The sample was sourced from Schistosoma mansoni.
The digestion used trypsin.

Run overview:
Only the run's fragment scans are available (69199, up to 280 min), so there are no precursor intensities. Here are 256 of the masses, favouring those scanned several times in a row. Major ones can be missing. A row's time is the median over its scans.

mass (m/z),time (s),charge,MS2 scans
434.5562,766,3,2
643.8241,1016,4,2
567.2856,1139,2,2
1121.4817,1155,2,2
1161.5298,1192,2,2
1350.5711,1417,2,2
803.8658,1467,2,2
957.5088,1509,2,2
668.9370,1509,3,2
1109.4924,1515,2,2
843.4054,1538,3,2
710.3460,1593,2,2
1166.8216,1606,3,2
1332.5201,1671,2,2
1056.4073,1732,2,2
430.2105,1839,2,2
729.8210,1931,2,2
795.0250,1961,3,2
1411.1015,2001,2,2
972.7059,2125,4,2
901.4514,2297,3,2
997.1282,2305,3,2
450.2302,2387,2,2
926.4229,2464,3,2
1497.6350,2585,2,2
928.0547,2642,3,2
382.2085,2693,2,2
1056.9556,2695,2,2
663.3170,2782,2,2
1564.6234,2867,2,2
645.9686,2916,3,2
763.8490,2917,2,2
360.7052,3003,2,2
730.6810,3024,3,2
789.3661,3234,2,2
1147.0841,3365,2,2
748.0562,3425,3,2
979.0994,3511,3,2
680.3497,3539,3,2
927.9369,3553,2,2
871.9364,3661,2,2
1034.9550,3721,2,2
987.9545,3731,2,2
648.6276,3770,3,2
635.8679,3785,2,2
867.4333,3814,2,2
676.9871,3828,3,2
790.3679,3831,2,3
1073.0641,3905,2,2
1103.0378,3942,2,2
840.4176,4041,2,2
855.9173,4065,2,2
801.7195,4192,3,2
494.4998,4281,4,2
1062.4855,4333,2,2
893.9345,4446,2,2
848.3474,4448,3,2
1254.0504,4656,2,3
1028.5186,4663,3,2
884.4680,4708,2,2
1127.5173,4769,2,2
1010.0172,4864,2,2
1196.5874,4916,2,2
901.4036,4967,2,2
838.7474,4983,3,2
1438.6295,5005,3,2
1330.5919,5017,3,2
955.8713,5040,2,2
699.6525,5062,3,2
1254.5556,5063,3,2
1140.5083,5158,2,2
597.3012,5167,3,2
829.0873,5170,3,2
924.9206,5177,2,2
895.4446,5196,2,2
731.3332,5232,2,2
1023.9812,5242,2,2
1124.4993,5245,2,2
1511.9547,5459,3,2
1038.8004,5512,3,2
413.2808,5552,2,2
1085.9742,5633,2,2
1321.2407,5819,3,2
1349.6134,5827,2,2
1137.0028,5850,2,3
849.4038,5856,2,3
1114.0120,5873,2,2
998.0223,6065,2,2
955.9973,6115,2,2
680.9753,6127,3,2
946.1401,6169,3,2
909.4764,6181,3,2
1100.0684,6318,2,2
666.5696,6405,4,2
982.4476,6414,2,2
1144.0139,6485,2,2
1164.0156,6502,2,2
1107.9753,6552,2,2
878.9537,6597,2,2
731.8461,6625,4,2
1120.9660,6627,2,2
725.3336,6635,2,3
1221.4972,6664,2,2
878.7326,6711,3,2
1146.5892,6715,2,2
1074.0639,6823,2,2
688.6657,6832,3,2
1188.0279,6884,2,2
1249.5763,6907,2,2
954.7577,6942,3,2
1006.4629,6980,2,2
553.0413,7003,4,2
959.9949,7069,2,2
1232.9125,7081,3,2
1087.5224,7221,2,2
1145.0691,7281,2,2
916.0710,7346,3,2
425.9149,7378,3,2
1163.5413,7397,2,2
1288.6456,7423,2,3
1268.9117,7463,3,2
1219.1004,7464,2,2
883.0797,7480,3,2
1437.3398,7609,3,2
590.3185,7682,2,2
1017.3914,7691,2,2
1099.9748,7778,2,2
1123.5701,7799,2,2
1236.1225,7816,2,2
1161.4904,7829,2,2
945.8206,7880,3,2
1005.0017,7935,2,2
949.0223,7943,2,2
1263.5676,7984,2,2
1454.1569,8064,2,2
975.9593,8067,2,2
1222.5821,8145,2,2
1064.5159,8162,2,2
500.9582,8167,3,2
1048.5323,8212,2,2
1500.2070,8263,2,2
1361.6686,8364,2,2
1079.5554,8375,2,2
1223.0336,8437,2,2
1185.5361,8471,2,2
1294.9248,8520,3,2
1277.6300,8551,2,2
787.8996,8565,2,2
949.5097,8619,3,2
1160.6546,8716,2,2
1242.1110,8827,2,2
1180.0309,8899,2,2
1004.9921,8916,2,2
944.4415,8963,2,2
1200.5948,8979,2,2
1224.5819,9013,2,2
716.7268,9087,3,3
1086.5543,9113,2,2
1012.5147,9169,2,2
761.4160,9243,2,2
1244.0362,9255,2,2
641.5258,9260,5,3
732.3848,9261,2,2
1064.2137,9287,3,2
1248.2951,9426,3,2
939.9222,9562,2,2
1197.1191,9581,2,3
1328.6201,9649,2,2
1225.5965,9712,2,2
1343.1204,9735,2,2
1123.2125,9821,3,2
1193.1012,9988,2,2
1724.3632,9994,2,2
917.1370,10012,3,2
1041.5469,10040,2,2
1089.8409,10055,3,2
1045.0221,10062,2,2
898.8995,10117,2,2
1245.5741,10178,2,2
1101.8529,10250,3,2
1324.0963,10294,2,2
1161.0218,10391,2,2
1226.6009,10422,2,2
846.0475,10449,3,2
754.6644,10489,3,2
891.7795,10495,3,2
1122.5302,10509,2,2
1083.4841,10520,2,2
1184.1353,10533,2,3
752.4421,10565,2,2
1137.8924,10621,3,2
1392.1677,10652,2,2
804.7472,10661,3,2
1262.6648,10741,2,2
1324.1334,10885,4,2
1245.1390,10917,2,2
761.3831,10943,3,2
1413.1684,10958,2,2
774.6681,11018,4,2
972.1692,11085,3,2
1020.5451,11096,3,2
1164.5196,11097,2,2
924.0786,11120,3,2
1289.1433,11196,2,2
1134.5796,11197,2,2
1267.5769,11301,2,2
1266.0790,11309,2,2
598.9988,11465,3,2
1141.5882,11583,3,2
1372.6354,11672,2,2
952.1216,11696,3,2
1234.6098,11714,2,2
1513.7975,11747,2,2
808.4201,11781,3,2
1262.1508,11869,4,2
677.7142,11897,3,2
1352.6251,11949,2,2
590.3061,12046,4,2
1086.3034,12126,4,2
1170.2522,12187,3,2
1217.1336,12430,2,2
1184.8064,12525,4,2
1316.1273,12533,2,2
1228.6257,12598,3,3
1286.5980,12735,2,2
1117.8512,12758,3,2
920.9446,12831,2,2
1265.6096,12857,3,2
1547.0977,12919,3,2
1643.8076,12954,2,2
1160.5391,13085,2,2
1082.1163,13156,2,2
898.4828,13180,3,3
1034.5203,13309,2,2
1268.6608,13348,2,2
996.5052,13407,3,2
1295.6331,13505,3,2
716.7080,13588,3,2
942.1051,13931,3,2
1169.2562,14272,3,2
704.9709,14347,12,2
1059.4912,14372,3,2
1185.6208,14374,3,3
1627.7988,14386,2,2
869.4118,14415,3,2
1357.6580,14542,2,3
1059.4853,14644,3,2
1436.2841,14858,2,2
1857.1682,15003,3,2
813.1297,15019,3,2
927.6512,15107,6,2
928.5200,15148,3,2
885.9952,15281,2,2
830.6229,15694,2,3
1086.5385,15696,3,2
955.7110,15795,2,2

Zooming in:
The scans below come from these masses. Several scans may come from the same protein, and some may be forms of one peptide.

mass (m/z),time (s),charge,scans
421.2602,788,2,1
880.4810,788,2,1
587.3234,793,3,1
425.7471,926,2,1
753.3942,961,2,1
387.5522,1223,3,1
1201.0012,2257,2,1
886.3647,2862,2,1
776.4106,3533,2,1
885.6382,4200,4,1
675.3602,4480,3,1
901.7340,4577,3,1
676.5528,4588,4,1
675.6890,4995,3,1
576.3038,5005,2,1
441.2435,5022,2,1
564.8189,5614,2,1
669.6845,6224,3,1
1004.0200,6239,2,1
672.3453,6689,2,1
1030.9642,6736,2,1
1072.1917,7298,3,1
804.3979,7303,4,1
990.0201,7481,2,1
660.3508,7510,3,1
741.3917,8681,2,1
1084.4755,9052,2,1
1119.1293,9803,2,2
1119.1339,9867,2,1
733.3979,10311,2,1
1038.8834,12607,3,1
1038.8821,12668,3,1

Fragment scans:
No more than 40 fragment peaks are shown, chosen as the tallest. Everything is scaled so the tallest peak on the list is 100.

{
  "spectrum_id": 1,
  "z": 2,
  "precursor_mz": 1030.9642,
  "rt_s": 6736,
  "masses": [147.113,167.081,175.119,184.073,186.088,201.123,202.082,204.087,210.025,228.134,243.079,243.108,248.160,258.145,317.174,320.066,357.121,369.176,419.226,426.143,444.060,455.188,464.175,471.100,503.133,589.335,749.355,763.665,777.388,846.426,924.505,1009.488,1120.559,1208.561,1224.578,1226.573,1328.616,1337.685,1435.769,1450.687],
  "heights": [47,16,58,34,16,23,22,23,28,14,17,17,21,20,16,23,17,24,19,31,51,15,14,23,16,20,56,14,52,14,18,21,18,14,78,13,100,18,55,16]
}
Ion assignments: 147.113 [y1], 243.079 [b2-H2O], 248.160 [y2], 357.121 [b3-H2O], 464.175 [internal-NSFD], 589.335 [y5], 846.426 [y7], 1009.488 [y8], 1224.578 [y10], 1337.685 [y11]
Leading candidate: EMNSFDISQYEQNQVTK 90%
Protein: Erythrocyte membrane protein, putative (A0A5K4F7L8)

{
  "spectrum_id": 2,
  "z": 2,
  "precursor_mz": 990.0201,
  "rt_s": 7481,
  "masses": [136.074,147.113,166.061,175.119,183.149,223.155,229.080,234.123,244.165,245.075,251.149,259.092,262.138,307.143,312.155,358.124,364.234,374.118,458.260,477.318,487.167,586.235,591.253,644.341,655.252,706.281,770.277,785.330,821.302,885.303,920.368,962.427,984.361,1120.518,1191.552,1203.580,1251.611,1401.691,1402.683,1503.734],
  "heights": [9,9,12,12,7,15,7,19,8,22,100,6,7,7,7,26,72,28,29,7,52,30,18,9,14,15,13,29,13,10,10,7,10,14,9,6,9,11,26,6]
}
Ion assignments: 147.113 [y1], 223.155 [a2], 251.149 [b2], 262.138 [y2], 312.155 [internal-PVD], 364.234 [b3], 458.260 [y4], 477.318 [b4], 644.341 [y5], 962.427 [y8], 1120.518 [y10], 1191.552 [y11], 1401.691 [y13]
Leading candidate: LHIITPIAGTGTC[Carbamidomethyl]WPVDK 99%
Protein: Erythrocyte membrane protein, putative (A0A5K4F7L8)

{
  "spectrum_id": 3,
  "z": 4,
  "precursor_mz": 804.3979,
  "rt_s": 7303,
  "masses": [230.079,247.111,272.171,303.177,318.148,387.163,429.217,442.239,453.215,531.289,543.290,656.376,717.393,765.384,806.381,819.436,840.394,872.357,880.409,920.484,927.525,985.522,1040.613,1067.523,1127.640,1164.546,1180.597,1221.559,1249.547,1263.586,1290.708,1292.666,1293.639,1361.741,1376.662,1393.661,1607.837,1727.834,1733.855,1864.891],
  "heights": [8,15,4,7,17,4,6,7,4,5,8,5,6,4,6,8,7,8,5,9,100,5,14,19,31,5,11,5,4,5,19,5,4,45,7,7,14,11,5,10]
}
Ion assignments: 442.239 [y4], 543.290 [y5], 656.376 [y6], 819.436 [y7], 920.484 [y8], 1393.661 [y12], 1733.855 [y15]
Leading candidate: AVDNEPVYNQTHINLITDEQTYLTHGTK 90%
Protein: Erythrocyte membrane protein, putative (A0A5K4F7L8)

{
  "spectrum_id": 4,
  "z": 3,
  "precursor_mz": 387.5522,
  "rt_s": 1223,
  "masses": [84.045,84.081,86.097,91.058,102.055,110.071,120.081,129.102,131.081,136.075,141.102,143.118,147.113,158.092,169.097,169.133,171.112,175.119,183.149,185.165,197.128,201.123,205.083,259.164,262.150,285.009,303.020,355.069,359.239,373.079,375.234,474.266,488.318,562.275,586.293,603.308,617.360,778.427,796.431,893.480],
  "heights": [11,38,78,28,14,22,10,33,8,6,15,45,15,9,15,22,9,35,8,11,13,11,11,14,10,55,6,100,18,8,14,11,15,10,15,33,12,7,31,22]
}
Ion assignments: 84.081 [imm(K-NH3)], 86.097 [imm(L/I)], 110.071 [imm(H)], 129.102 [y1-H2O], 141.102 [a2], 147.113 [y1], 169.097 [b2], 586.293 [y5], 796.431 [y7], 893.480 [y8]
Leading candidate: APVPPITNHSK 85%
Protein: Erythrocyte membrane protein, putative (A0A5K4F7L8)

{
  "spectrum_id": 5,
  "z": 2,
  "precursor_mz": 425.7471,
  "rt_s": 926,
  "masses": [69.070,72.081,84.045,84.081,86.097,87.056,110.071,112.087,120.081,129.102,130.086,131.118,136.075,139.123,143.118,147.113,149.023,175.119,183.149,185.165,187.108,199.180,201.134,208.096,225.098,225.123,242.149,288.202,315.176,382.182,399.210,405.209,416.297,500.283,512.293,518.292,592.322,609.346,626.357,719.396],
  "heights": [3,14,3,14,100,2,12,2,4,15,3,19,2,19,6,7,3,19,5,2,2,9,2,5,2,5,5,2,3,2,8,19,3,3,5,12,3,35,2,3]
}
Ion assignments: 84.045 [imm(Q-NH3)], 86.097 [imm(L/I)], 110.071 [imm(H)], 112.087 [imm(R-NH3)], 175.119 [y1], 225.098 [internal-SH], 225.123 [b2-NH3], 242.149 [b2], 382.182 [y3-NH3], 399.210 [y3], 512.293 [y4], 592.322 [y5-NH3], 609.346 [y5], 719.396 [y6-H2O]
Leading candidate: LQPLSHR 75%
Protein: Erythrocyte membrane protein, putative (A0A5K4F7L8), if the peptide is right

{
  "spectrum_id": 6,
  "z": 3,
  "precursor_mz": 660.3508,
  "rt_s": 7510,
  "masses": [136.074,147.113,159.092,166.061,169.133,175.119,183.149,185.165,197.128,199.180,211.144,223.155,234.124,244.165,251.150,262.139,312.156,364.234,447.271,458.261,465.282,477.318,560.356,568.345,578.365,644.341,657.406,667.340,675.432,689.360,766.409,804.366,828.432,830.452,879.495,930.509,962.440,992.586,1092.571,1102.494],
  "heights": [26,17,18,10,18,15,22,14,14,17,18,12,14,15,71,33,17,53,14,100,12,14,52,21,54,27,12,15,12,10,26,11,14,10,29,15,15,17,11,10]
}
The same neutral mass as scan 2, at another charge and at about the same time. The peaks in common include that scan's b2, b3, b4, y1, y2, y4, y5 and y8.
Ion assignments: 147.113 [y1], 159.092 [imm(W)], 169.133 [internal-PV-CO], 183.149 [internal-PI-CO], 197.128 [internal-PV], 211.144 [internal-PI], 223.155 [a2], 251.150 [b2], 262.139 [y2], 312.156 [internal-PVD], 364.234 [b3], 458.261 [y4], 465.282 [internal-HIIT], 477.318 [b4], 560.356 [b5-H2O], 578.365 [b5], 644.341 [y5], 657.406 [b6-H2O], 804.366 [y6], 962.440 [y8], 1102.494 [y10-H2O]
Leading candidate: LHIITPIAGTGTC[Carbamidomethyl]WPVDK 99%
Protein: Erythrocyte membrane protein, putative (A0A5K4F7L8)

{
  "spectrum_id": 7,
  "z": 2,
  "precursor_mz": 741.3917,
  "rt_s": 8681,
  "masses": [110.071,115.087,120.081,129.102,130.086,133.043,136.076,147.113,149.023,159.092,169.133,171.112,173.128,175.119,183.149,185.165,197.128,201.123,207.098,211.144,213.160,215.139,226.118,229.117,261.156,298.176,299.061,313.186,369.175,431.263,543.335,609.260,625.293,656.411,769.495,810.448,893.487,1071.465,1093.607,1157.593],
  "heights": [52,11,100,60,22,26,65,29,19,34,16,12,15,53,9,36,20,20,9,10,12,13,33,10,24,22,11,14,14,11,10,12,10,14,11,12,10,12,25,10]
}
Ion assignments: 120.081 [imm(F)], 169.133 [a2], 175.119 [y1], 197.128 [b2], 810.448 [y6], 893.487 [y7-CH4SO], 1093.607 [y9-CH4SO], 1157.593 [y9]
Leading candidate: VPQSLM[Oxidation]VEFFIR 90%
Protein: Erythrocyte membrane protein, putative (A0A5K4F7L8)

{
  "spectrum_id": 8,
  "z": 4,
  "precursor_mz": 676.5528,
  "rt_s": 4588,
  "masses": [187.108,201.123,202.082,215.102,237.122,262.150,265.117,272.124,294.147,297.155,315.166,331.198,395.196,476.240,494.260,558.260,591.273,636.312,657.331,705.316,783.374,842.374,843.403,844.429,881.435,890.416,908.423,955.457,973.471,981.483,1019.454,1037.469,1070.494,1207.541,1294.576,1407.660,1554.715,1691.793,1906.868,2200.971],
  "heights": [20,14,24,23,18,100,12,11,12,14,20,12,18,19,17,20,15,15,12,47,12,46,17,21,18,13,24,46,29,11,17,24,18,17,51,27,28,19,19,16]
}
Ion assignments: 187.108 [a2], 201.123 [internal-IS], 215.102 [b2], 237.122 [internal-TY-CO], 262.150 [y2], 265.117 [internal-TY], 591.273 [y5], 705.316 [y6], 842.374 [y7], 955.457 [y8], 1070.494 [y9], 1207.541 [y10], 1294.576 [y11], 1407.660 [y12], 1554.715 [y13], 1691.793 [y14]
Leading candidate: VDSTTYEESHFISHDIHNDVDSR 99%
Protein: Erythrocyte membrane protein, putative (A0A5K4F7L8)

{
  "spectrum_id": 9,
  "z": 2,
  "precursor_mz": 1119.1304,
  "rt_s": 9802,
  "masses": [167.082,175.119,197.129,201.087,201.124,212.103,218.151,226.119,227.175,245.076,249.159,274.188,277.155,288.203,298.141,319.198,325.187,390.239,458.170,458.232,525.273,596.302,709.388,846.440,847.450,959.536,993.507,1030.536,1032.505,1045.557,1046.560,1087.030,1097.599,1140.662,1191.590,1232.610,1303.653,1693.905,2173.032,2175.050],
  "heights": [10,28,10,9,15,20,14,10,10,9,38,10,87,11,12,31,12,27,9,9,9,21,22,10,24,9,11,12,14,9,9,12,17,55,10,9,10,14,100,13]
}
Ion assignments: 201.124 [y2-NH3], 218.151 [y2], 249.159 [a2], 277.155 [b2], 319.198 [y3], 325.187 [internal-PNI], 390.239 [b3], 596.302 [internal-PNIAEA], 847.450 [b8], 1097.599 [b10], 1140.662 [y11]
Leading candidate: LYILSGEALHPNIAEALITAK 90%
Protein: Erythrocyte membrane protein, putative (A0A5K4F7L8)

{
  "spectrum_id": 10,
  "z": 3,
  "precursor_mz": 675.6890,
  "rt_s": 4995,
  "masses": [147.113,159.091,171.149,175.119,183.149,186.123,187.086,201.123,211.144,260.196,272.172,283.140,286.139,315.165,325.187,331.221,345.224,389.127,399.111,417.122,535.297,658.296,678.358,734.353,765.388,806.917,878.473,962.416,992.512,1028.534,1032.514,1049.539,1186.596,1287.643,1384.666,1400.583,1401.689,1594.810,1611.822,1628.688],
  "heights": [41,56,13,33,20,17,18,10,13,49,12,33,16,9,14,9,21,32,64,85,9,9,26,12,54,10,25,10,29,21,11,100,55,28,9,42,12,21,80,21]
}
Ion assignments: 175.119 [y1], 183.149 [internal-PL-CO], 186.123 [internal-GK], 201.123 [a2], 211.144 [internal-PL], 286.139 [b3], 315.165 [internal-NLS], 325.187 [internal-PLN], 345.224 [y3], 678.358 [y6], 765.388 [y7], 878.473 [y8], 992.512 [y9], 1032.514 [y10-NH3], 1049.539 [y10], 1186.596 [y11], 1287.643 [y12], 1384.666 [y13-NH3], 1401.689 [y13], 1594.810 [y15-NH3], 1611.822 [y15]
Leading candidate: LN[Deamidated]GKPLNTHGNLSGFEGLR 95%
Protein: Erythrocyte membrane protein, putative (A0A5K4F7L8)

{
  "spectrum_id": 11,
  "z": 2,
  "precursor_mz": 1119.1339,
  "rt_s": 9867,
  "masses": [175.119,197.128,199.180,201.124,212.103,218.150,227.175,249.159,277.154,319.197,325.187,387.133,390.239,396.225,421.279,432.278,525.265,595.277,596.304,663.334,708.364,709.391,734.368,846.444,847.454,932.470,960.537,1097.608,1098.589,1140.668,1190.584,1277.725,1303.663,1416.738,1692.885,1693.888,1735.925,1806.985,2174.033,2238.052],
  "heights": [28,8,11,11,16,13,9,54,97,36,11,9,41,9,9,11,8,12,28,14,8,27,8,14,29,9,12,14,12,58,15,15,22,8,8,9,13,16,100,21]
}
The same precursor as scan 9. The peaks in common include scan 9's b2, b3, b8, b10, y2, y3 and y11.
Ion assignments: 199.180 [internal-IL-CO], 201.124 [y2-NH3], 212.103 [internal-PN], 218.150 [y2], 227.175 [internal-IL], 249.159 [a2], 277.154 [b2], 319.197 [y3], 325.187 [internal-PNI], 390.239 [b3], 396.225 [internal-PNIA], 432.278 [y4], 525.265 [internal-PNIAE], 596.304 [internal-PNIAEA], 847.454 [b8], 960.537 [b9], 1097.608 [b10], 1140.668 [y11], 1277.725 [y12], 1692.885 [b16], 1693.888 [b16 isotope]
Leading candidate: LYILSGEALHPNIAEALITAK 90%
Protein: Erythrocyte membrane protein, putative (A0A5K4F7L8)

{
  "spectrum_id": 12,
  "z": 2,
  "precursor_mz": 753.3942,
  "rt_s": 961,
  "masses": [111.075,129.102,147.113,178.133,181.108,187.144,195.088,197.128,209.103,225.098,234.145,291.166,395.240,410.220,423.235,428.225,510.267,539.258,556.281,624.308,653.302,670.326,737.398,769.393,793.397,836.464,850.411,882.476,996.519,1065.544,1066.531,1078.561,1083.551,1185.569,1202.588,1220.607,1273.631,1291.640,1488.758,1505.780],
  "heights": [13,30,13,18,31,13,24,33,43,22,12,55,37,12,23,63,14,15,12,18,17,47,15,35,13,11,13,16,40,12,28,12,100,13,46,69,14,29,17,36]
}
Ion assignments: 129.102 [y1-H2O], 147.113 [y1], 181.108 [internal-AH-CO], 187.144 [a2], 195.088 [internal-HG], 197.128 [b2-H2O], 209.103 [internal-AH], 225.098 [internal-HS], 234.145 [y2], 291.166 [y3], 395.240 [a4], 423.235 [b4], 428.225 [y4], 510.267 [b5], 539.258 [y5-NH3], 556.281 [y5], 624.308 [b6], 653.302 [y6-NH3], 670.326 [y6], 737.398 [b7], 769.393 [y7], 836.464 [b8], 882.476 [y8], 996.519 [y9], 1065.544 [y10-H2O], 1066.531 [y10-NH3], 1078.561 [b10], 1083.551 [y10], 1202.588 [y11-H2O], 1220.607 [y11], 1273.631 [y12-H2O], 1291.640 [y12], 1505.780 [precursor]
Leading candidate: LTAHSNLVNQHGSK 99%
Protein: Erythrocyte membrane protein, putative (A0A5K4F7L8)

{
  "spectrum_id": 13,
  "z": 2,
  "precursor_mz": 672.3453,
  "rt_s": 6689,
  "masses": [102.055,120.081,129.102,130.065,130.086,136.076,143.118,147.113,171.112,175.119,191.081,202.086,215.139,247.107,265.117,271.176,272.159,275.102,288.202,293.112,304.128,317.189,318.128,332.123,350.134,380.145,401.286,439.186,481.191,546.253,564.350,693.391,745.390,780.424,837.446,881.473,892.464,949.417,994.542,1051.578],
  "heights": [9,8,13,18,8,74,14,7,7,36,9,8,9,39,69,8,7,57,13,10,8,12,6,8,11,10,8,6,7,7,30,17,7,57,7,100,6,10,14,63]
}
Ion assignments: 102.055 [a1], 136.076 [imm(Y)], 143.118 [internal-GL-CO], 171.112 [internal-GL], 175.119 [y1], 215.139 [internal-LT], 265.117 [a2], 271.176 [y2-NH3], 272.159 [internal-GLT], 275.102 [b2-H2O], 288.202 [y2], 293.112 [b2], 318.128 [internal-TSE], 332.123 [b3-H2O], 350.134 [b3], 380.145 [internal-SEY], 401.286 [y3], 481.191 [internal-TSEY], 546.253 [b5-H2O], 564.350 [y4], 693.391 [y5], 780.424 [y6], 881.473 [y7], 1051.578 [y9]
Leading candidate: EYGLTSEYILR 99%
Protein: Erythrocyte membrane protein, putative (A0A5K4F7L8)

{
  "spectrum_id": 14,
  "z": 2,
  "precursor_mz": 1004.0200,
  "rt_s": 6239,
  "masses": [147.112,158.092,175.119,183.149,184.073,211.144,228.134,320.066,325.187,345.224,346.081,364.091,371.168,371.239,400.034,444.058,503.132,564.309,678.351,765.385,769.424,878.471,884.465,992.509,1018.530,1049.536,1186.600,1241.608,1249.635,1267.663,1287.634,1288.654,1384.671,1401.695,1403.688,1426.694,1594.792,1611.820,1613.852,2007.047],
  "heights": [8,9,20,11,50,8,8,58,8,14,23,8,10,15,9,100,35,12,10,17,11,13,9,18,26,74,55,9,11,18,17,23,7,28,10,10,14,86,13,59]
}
Ion assignments: 158.092 [y1-NH3], 175.119 [y1], 183.149 [internal-PL-CO], 211.144 [internal-PL], 228.134 [internal-LN], 325.187 [internal-PLN], 345.224 [y3], 678.351 [y6], 765.385 [y7], 878.471 [y8], 992.509 [y9], 1049.536 [y10], 1186.600 [y11], 1287.634 [y12], 1384.671 [y13-NH3], 1401.695 [y13], 1594.792 [y15-NH3], 1611.820 [y15], 2007.047 [precursor]
Leading candidate: LN[Ammonia-loss]GKPLNTHGNLSGFEGLR 40% / LNGKPLN[Ammonia-loss]THGNLSGFEGLR 5%
Protein: Erythrocyte membrane protein, putative (A0A5K4F7L8), if the peptide is right

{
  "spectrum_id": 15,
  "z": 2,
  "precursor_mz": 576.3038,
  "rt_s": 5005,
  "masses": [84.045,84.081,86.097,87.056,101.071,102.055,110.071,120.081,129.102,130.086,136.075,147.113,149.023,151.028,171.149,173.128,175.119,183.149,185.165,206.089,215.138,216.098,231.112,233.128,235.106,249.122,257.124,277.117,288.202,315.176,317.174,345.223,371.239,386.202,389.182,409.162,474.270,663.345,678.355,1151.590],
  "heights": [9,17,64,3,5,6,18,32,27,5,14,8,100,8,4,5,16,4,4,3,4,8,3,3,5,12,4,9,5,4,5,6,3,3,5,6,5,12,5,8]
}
Ion assignments: 84.045 [imm(E-H2O)], 84.081 [imm(K-NH3)], 86.097 [imm(L/I)], 101.071 [imm(Q)], 102.055 [a1], 120.081 [imm(F)], 129.102 [y1-H2O], 130.086 [y1-NH3], 136.075 [imm(Y)], 147.113 [y1], 249.122 [a2], 277.117 [b2], 386.202 [y3-NH3], 389.182 [internal-PYQ], 663.345 [y5]
Leading candidate: EFVIPYQQK 90%
Protein: Erythrocyte membrane protein, putative (A0A5K4F7L8)

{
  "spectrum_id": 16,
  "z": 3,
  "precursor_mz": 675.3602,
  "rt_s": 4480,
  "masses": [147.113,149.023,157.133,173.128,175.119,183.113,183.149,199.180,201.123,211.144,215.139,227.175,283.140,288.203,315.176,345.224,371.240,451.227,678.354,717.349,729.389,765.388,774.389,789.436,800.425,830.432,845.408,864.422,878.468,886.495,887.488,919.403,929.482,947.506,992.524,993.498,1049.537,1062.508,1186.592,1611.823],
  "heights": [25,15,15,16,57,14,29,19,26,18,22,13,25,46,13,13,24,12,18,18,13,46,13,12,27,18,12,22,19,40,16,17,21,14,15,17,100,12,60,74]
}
Compared with scan 10, the neutral mass is about 0.99 Da lighter. The peaks in common include that scan's y3, y6, y7, y8, y9, y10, y11 and y15.
Ion assignments: 173.128 [internal-LS-CO], 175.119 [y1], 183.113 [internal-LS-H2O], 183.149 [internal-PL-CO], 201.123 [internal-LS], 211.144 [internal-PL], 288.203 [y2], 345.224 [y3], 678.354 [y6], 765.388 [y7], 878.468 [y8], 992.524 [y9], 1049.537 [y10], 1186.592 [y11], 1611.823 [y15]
Leading candidate: LNGKPLNTHGNLSGFEGLR 99%
Protein: Erythrocyte membrane protein, putative (A0A5K4F7L8)

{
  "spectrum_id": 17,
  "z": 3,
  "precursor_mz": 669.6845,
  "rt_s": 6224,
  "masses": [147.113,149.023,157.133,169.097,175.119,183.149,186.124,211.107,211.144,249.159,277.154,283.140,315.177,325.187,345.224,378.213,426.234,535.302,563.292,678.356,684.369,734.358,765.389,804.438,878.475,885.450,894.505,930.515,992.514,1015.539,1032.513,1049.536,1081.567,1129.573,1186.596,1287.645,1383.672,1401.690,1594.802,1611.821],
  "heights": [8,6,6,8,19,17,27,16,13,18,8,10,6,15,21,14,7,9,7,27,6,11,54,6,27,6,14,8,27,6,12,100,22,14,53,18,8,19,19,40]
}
Relative to scan 16, this peptide measures about 17.03 Da lighter. The peaks in common include that scan's y3, y6, y7, y8, y9, y10, y11 and y15.
Ion assignments: 175.119 [y1], 183.149 [internal-PL-CO], 186.124 [internal-GK], 211.107 [b2], 211.144 [internal-PL], 283.140 [internal-N[Ammonia-loss]GK], 325.187 [internal-PLN], 345.224 [y3], 378.213 [b4-H2O], 426.234 [internal-PLNT], 563.292 [internal-PLNTH], 678.356 [y6], 765.389 [y7], 878.475 [y8], 992.514 [y9], 1015.539 [b10], 1032.513 [y10-NH3], 1049.536 [y10], 1129.573 [b11], 1186.596 [y11], 1287.645 [y12], 1383.672 [y13-H2O], 1401.690 [y13], 1594.802 [y15-NH3], 1611.821 [y15]
Leading candidate: LN[Ammonia-loss]GKPLNTHGNLSGFEGLR 60%
Protein: Erythrocyte membrane protein, putative (A0A5K4F7L8), if the peptide is right

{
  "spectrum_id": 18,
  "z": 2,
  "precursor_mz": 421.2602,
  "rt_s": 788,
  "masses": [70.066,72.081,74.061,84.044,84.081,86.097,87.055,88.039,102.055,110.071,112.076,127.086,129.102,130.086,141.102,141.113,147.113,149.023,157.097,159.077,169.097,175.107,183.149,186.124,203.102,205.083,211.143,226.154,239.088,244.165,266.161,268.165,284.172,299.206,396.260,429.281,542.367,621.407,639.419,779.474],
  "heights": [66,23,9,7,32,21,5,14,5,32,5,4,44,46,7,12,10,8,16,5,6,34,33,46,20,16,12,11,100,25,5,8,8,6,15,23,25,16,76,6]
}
Ion assignments: 70.066 [imm(P)], 74.061 [a1], 84.081 [imm(K-NH3)], 86.097 [imm(L/I)], 129.102 [y1-H2O], 130.086 [y1-NH3], 147.113 [y1], 175.107 [a2], 183.149 [internal-PL-CO], 186.124 [internal-GK], 203.102 [b2], 211.143 [internal-PL], 226.154 [y2-H2O], 244.165 [y2], 268.165 [internal-PLG], 299.206 [internal-LGK], 396.260 [internal-PLGK], 429.281 [y4], 542.367 [y5], 639.419 [y6]
Leading candidate: TTPLGKPK 99%
Protein: Erythrocyte membrane protein, putative (A0A5K4F7L8)

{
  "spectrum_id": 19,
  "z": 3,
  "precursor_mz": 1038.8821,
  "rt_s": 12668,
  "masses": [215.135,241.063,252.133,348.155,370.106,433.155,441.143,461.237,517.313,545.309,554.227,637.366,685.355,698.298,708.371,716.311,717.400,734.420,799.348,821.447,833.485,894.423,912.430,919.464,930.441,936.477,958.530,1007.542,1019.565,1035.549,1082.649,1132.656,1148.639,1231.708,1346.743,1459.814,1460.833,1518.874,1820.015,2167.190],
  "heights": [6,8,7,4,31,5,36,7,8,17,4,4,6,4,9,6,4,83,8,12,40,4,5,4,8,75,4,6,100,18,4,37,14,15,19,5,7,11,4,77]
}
Ion assignments: 215.135 [b2], 252.133 [internal-PPG], 348.155 [internal-PSY], 433.155 [internal-TTDD], 461.237 [internal-PSYL], 545.309 [internal-PPGPPV], 637.366 [y5], 685.355 [internal-PPVYLD], 716.311 [b7-H2O], 717.400 [y6-NH3], 734.420 [y6], 833.485 [y7], 930.441 [b9-H2O], 958.530 [y16++], 1019.565 [y8], 1132.656 [y9], 1231.708 [y10], 1346.743 [y11], 1459.814 [y12], 2167.190 [y19]
Leading candidate: TLTTDDSTLPPGPPVYLDVIWVPSYLVR 90%
Protein: Erythrocyte membrane protein, putative (A0A5K4F7L8)

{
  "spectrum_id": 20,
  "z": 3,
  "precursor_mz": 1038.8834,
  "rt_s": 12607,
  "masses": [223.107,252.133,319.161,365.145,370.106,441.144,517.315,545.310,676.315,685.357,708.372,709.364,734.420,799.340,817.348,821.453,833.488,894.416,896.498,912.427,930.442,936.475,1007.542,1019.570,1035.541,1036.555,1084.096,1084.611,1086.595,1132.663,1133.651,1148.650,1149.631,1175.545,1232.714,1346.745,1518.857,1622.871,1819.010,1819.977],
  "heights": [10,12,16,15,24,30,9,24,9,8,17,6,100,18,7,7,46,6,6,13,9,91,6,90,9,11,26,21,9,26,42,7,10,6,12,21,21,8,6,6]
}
The same precursor as scan 19. Recurring here: that scan's y6, y7, y8, y9 and y11.
Ion assignments: 252.133 [internal-PPG], 545.310 [internal-PPGPPV], 685.357 [internal-PPVYLD], 734.420 [y6], 817.348 [b8-H2O], 833.488 [y7], 930.442 [b9-H2O], 1019.570 [y8], 1084.096 [y19++], 1132.663 [y9], 1346.745 [y11], 1622.871 [y13], 1819.010 [y15]
Leading candidate: TLTTDDSTLPPGPPVYLDVIWVPSYLVR 90%
Protein: Erythrocyte membrane protein, putative (A0A5K4F7L8)

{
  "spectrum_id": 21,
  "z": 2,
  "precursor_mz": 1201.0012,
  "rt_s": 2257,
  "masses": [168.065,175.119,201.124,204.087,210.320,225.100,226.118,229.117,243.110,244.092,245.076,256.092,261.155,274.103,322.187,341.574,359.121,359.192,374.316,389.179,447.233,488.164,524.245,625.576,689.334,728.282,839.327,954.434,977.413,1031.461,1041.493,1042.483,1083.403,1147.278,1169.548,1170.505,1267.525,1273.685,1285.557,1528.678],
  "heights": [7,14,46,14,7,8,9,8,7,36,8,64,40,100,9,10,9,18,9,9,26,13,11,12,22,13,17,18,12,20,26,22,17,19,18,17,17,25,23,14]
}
Ion assignments: 201.124 [internal-DI-CO], 225.100 [internal-SH], 229.117 [internal-DI], 243.110 [internal-NQ], 244.092 [internal-NE], 245.076 [internal-ED], 256.092 [b3-H2O], 261.155 [y2], 274.103 [b3], 359.121 [internal-NED], 447.233 [y3], 488.164 [internal-NEDE], 689.334 [y5], 1041.493 [y8], 1285.557 [y10]
Leading candidate: ASDINEDENQDESHQNQWNK 90%
Protein: Erythrocyte membrane protein, putative (A0A5K4F7L8)

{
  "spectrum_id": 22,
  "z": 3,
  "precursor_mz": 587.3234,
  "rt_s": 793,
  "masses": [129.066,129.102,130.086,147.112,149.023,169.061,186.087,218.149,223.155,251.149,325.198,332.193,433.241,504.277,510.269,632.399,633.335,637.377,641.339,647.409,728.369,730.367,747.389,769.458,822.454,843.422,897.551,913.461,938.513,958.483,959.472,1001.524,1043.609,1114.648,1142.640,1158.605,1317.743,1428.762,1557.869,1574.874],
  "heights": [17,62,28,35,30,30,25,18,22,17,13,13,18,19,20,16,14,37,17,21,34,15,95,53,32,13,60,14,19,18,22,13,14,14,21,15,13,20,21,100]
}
Ion assignments: 129.102 [y1-H2O], 130.086 [y1-NH3], 147.112 [y1], 169.061 [b2-NH3], 186.087 [b2], 325.198 [internal-PAR], 332.193 [y3], 433.241 [y4], 504.277 [y5], 637.377 [internal-PARPSK], 641.339 [y6], 728.369 [y7], 822.454 [b8], 938.513 [y9], 1428.762 [b14], 1574.874 [y15]
Leading candidate: GQPARPSKPISHATGQK 99%
Protein: Erythrocyte membrane protein, putative (A0A5K4F7L8)

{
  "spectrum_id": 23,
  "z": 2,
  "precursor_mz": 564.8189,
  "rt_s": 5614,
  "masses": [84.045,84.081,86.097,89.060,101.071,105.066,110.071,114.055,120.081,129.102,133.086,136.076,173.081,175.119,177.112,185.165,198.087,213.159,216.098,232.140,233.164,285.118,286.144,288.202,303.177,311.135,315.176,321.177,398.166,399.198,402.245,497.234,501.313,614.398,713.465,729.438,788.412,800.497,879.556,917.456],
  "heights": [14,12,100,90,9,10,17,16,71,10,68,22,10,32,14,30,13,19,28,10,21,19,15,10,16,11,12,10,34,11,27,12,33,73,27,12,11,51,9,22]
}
Ion assignments: 84.045 [imm(Q-NH3)], 86.097 [imm(L/I)], 101.071 [imm(Q)], 114.055 [b1], 175.119 [y1], 185.165 [internal-VL-CO], 198.087 [internal-SQ-H2O], 213.159 [internal-VL], 216.098 [internal-SQ], 232.140 [y2], 303.177 [y3], 311.135 [b3-H2O], 398.166 [b4-H2O], 402.245 [y4], 497.234 [b5-H2O], 501.313 [y5], 614.398 [y6], 713.465 [y7], 800.497 [y8]
Leading candidate: [Acetyl]-ASQSVLVVAGR 90%
Protein: Erythrocyte membrane protein, putative (A0A5K4F7L8)

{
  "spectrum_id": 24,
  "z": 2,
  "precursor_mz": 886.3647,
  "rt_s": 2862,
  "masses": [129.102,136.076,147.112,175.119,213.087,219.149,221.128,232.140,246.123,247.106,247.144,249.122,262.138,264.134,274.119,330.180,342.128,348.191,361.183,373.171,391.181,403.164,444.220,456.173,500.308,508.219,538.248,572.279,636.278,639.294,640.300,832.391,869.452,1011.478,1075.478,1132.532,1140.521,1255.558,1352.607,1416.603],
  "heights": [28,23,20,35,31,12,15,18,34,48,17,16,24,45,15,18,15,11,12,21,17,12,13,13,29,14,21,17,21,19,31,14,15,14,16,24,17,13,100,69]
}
Ion assignments: 136.076 [imm(Y)], 175.119 [y1], 232.140 [y2], 264.134 [a2], 274.119 [b2-H2O], 361.183 [y3], 444.220 [y4-CH4SO], 508.219 [y4], 572.279 [y5-CH4SO], 636.278 [y5], 1075.478 [y9-CH4SO], 1416.603 [y12-CH4SO]
Leading candidate: QYPDENEM[Oxidation]IQM[Oxidation]EGR 90%
Protein: Erythrocyte membrane protein, putative (A0A5K4F7L8)

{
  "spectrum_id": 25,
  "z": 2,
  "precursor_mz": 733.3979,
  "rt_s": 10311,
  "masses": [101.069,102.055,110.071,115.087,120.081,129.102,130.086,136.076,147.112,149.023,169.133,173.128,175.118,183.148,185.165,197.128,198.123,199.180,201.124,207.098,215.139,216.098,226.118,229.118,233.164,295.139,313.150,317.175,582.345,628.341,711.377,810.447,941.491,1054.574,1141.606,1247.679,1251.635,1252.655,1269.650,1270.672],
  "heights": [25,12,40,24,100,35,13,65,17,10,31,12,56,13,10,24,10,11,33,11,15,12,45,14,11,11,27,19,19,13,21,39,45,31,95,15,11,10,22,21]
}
Compared with scan 7, the neutral mass is about 15.99 Da lighter. Shared peaks include that scan's b2, y1 and y6. Moved by the same mass: that scan's y9 to 1141.606.
Ion assignments: 102.055 [imm(E)], 120.081 [imm(F)], 169.133 [a2], 173.128 [internal-SL-CO], 175.118 [y1], 197.128 [b2], 198.123 [internal-PQ-CO], 201.124 [internal-SL], 216.098 [internal-QS], 226.118 [internal-PQ], 229.118 [internal-VE], 295.139 [internal-PQS-H2O], 313.150 [internal-PQS], 582.345 [y4], 711.377 [y5], 810.447 [y6], 941.491 [y7], 1054.574 [y8], 1141.606 [y9]
Leading candidate: VPQSLMVEFFIR 99%
Protein: Erythrocyte membrane protein, putative (A0A5K4F7L8)

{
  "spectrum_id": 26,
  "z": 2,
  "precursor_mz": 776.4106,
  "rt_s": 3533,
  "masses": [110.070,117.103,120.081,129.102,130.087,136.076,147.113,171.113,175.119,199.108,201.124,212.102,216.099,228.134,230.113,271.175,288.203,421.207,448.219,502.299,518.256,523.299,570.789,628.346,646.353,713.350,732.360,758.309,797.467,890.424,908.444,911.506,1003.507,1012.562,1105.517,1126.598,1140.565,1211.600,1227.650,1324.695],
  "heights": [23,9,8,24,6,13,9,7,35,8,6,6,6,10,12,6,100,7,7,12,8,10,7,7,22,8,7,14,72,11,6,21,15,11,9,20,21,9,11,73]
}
Ion assignments: 175.119 [y1], 228.134 [b2], 797.467 [y7], 911.506 [y8], 1012.562 [y9], 1126.598 [y10], 1227.650 [y11], 1324.695 [y12]
Leading candidate: VQPTNTNPVQNLAR 99%
Protein: Erythrocyte membrane protein, putative (A0A5K4F7L8)

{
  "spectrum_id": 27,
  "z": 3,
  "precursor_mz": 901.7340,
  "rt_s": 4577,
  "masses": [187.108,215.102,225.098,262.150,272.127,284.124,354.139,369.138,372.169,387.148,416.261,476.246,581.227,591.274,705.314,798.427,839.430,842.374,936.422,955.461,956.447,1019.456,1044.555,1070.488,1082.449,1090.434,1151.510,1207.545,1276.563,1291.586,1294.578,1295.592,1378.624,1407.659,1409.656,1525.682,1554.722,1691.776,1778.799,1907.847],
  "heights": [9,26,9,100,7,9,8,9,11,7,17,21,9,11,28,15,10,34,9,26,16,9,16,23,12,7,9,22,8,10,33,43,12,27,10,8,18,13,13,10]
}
Same neutral mass as scan 8, in a different charge state and at about the same time. Shared peaks include scan 8's y7, y8, y9, y10, y11, y12, y13 and y14.
Ion assignments: 187.108 [a2], 215.102 [b2], 225.098 [internal-SH], 262.150 [y2], 284.124 [b3-H2O], 354.139 [internal-ESH], 372.169 [internal-SHF], 476.246 [y4], 591.274 [y5], 705.314 [y6], 842.374 [y7], 955.461 [y8], 1070.488 [y9], 1207.545 [y10], 1276.563 [y11-H2O], 1294.578 [y11], 1295.592 [y11 isotope], 1407.659 [y12], 1554.722 [y13], 1691.776 [y14], 1778.799 [y15], 1907.847 [y16]
Leading candidate: VDSTTYEESHFISHDIHNDVDSR 99%
Protein: Erythrocyte membrane protein, putative (A0A5K4F7L8)

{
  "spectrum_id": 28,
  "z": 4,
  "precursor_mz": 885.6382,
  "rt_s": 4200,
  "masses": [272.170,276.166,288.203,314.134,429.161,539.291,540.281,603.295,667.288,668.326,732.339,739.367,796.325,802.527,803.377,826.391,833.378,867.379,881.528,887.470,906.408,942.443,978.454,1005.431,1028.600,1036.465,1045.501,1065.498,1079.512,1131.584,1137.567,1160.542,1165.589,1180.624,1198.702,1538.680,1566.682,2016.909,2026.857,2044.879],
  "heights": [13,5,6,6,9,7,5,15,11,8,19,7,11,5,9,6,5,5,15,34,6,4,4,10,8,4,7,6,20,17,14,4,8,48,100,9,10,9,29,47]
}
Ion assignments: 272.170 [y2], 314.134 [internal-PTD], 429.161 [internal-PTDD], 603.295 [y5-CH4SO], 667.288 [y5], 796.325 [y6], 833.378 [b14++], 867.379 [y7], 906.408 [b15-NH3++], 1005.431 [y9-CH4SO], 1036.465 [b9], 1079.512 [b18++], 1538.680 [a13], 1566.682 [b13], 2026.857 [b17-H2O], 2044.879 [b17]
Leading candidate: FSNYSNSVHQQHHVYSEIPTDDSAETM[Oxidation]M[Oxidation]PR 90%
Protein: Erythrocyte membrane protein, putative (A0A5K4F7L8)

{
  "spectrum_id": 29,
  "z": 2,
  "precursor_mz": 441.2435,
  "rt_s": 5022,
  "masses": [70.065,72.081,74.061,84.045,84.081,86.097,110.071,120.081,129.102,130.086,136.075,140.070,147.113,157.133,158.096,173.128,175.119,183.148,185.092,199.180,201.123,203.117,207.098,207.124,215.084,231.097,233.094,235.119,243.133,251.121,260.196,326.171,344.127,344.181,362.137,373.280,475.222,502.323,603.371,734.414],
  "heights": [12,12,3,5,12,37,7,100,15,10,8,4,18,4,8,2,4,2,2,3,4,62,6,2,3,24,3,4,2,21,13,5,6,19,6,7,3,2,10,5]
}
Ion assignments: 74.061 [imm(T)], 84.045 [imm(E-H2O)], 84.081 [imm(K-NH3)], 86.097 [imm(L/I)], 120.081 [imm(F)], 129.102 [y1-H2O], 130.086 [y1-NH3], 147.113 [y1], 215.084 [internal-MT-H2O], 231.097 [internal-TE], 233.094 [internal-MT], 243.133 [internal-EL], 251.121 [a2], 260.196 [y2], 326.171 [internal-TEL-H2O], 344.127 [internal-MTE-H2O], 344.181 [internal-TEL], 362.137 [internal-MTE], 373.280 [y3], 475.222 [internal-MTEL], 502.323 [y4], 603.371 [y5], 734.414 [y6]
Leading candidate: FMTELLK 99%
Protein: Erythrocyte membrane protein, putative (A0A5K4F7L8)

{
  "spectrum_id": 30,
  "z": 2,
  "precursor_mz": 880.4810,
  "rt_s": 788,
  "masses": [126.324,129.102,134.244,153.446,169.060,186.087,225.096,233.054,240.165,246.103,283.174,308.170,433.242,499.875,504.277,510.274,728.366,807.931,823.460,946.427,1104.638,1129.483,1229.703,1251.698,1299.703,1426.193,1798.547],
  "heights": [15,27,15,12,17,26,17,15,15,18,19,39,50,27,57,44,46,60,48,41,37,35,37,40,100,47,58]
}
Same neutral mass as scan 22, in a different charge state and at about the same time. Shared peaks include scan 22's b2, y4, y5 and y7.
Ion assignments: 129.102 [y1-H2O], 169.060 [b2-NH3], 186.087 [b2], 433.242 [y4], 504.277 [y5], 510.274 [b5], 728.366 [y7]
Leading candidate: GQPARPSKPISHATGQK 90%
Protein: Erythrocyte membrane protein, putative (A0A5K4F7L8)

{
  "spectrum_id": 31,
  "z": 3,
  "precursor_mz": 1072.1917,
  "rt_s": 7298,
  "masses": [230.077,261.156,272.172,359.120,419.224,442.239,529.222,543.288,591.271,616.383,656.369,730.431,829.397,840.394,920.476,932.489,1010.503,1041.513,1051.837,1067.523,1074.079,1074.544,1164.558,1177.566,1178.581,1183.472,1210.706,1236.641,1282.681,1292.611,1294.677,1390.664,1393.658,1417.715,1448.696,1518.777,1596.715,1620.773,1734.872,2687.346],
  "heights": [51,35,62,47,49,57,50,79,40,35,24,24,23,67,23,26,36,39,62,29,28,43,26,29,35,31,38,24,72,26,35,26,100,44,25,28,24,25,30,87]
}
Same neutral mass as scan 3, at another charge and at about the same time. The peaks in common include that scan's y4, y5, y6, y8 and y12.
Ion assignments: 359.120 [internal-DNE], 442.239 [y4], 529.222 [b5], 543.288 [y5], 656.369 [y6], 920.476 [y8], 1010.503 [b18-H2O++], 1177.566 [y10], 1292.611 [y11], 1393.658 [y12]
Leading candidate: AVDNEPVYNQTHINLITDEQTYLTHGTK 90%
Protein: Erythrocyte membrane protein, putative (A0A5K4F7L8)

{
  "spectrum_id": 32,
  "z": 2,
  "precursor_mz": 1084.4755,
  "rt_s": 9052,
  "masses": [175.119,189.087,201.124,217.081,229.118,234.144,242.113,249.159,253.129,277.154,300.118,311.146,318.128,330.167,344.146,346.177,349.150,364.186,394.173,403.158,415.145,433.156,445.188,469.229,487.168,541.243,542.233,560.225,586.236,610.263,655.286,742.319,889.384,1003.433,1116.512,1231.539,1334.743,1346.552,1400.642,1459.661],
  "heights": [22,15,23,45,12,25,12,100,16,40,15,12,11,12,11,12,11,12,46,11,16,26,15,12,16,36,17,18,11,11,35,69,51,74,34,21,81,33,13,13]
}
Ion assignments: 189.087 [internal-SE-CO], 201.124 [internal-LS], 217.081 [internal-SE], 229.118 [internal-DI], 234.144 [y2], 249.159 [a2], 277.154 [b2], 300.118 [internal-SET-H2O], 318.128 [internal-SET], 330.167 [internal-LSE], 344.146 [internal-DID], 346.177 [b3-H2O], 349.150 [internal-NFS], 364.186 [b3], 394.173 [y3], 433.156 [internal-SETD], 541.243 [y4], 655.286 [y5], 742.319 [y6], 889.384 [y7], 1003.433 [y8], 1116.512 [y9], 1231.539 [y10], 1346.552 [y11], 1459.661 [y12]
Leading candidate: YLSETDIDDINFSNFC[Carbamidomethyl]SK 99%
Protein: Erythrocyte membrane protein, putative (A0A5K4F7L8)

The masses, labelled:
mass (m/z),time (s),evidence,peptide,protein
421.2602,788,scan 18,TTPLGKPK,"Erythrocyte membrane protein, putative (A0A5K4F7L8)"
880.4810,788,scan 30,GQPARPSKPISHATGQK,"Erythrocyte membrane protein, putative (A0A5K4F7L8)"
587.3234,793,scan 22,GQPARPSKPISHATGQK,"Erythrocyte membrane protein, putative (A0A5K4F7L8)"
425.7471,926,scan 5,LQPLSHR (uncertain),"Erythrocyte membrane protein, putative (A0A5K4F7L8), if the peptide is right"
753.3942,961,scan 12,LTAHSNLVNQHGSK,"Erythrocyte membrane protein, putative (A0A5K4F7L8)"
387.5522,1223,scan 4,APVPPITNHSK,"Erythrocyte membrane protein, putative (A0A5K4F7L8)"
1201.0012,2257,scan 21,ASDINEDENQDESHQNQWNK,"Erythrocyte membrane protein, putative (A0A5K4F7L8)"
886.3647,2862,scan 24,QYPDENEM[Oxidation]IQM[Oxidation]EGR,"Erythrocyte membrane protein, putative (A0A5K4F7L8)"
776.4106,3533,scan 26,VQPTNTNPVQNLAR,"Erythrocyte membrane protein, putative (A0A5K4F7L8)"
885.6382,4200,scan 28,FSNYSNSVHQQHHVYSEIPTDDSAETM[Oxidation]M[Oxidation]PR,"Erythrocyte membrane protein, putative (A0A5K4F7L8)"
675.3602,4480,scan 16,LNGKPLNTHGNLSGFEGLR,"Erythrocyte membrane protein, putative (A0A5K4F7L8)"
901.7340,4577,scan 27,VDSTTYEESHFISHDIHNDVDSR,"Erythrocyte membrane protein, putative (A0A5K4F7L8)"
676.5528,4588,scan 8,VDSTTYEESHFISHDIHNDVDSR,"Erythrocyte membrane protein, putative (A0A5K4F7L8)"
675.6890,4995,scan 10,LN[Deamidated]GKPLNTHGNLSGFEGLR,"Erythrocyte membrane protein, putative (A0A5K4F7L8)"
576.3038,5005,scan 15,EFVIPYQQK,"Erythrocyte membrane protein, putative (A0A5K4F7L8)"
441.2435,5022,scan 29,FMTELLK,"Erythrocyte membrane protein, putative (A0A5K4F7L8)"
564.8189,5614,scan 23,[Acetyl]-ASQSVLVVAGR,"Erythrocyte membrane protein, putative (A0A5K4F7L8)"
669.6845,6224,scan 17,LN[Ammonia-loss]GKPLNTHGNLSGFEGLR (uncertain),"Erythrocyte membrane protein, putative (A0A5K4F7L8), if the peptide is right"
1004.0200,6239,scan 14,LN[Ammonia-loss]GKPLNTHGNLSGFEGLR (only a guess),"Erythrocyte membrane protein, putative (A0A5K4F7L8), if the peptide is right"
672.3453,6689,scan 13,EYGLTSEYILR,"Erythrocyte membrane protein, putative (A0A5K4F7L8)"
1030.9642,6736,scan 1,EMNSFDISQYEQNQVTK,"Erythrocyte membrane protein, putative (A0A5K4F7L8)"
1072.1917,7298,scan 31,AVDNEPVYNQTHINLITDEQTYLTHGTK,"Erythrocyte membrane protein, putative (A0A5K4F7L8)"
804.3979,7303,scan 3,AVDNEPVYNQTHINLITDEQTYLTHGTK,"Erythrocyte membrane protein, putative (A0A5K4F7L8)"
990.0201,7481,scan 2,LHIITPIAGTGTC[Carbamidomethyl]WPVDK,"Erythrocyte membrane protein, putative (A0A5K4F7L8)"
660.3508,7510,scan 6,LHIITPIAGTGTC[Carbamidomethyl]WPVDK,"Erythrocyte membrane protein, putative (A0A5K4F7L8)"
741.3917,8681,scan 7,VPQSLM[Oxidation]VEFFIR,"Erythrocyte membrane protein, putative (A0A5K4F7L8)"
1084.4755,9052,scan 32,YLSETDIDDINFSNFC[Carbamidomethyl]SK,"Erythrocyte membrane protein, putative (A0A5K4F7L8)"
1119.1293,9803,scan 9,LYILSGEALHPNIAEALITAK,"Erythrocyte membrane protein, putative (A0A5K4F7L8)"
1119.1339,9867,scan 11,LYILSGEALHPNIAEALITAK,"Erythrocyte membrane protein, putative (A0A5K4F7L8)"
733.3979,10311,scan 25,VPQSLMVEFFIR,"Erythrocyte membrane protein, putative (A0A5K4F7L8)"
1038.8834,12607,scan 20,TLTTDDSTLPPGPPVYLDVIWVPSYLVR,"Erythrocyte membrane protein, putative (A0A5K4F7L8)"
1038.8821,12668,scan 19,TLTTDDSTLPPGPPVYLDVIWVPSYLVR,"Erythrocyte membrane protein, putative (A0A5K4F7L8)"

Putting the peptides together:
- Scans 1, 2, 3, 4, 6, 7, 8, 9, 10, 11, 12, 13, 15, 16, 18, 19, 20, 21, 22, 23, 24, 25, 26, 27, 28, 29, 30, 31 and 32: 21 peptides of Erythrocyte membrane protein, putative (A0A5K4F7L8). These scans cover residues 2-12, 60-70, 172-189, 217-235, 335-341, 450-463, 497-513, 627-634, 643-656, 860-876, 1112-1125, 1343-1370, 1479-1487, 1624-1646, 1795-1824, 1922-1941, 1946-1963, 2058-2068, 2114-2153 and 2158-2178 of its 2266 residues. Scans 5, 14 and 17 may belong here too.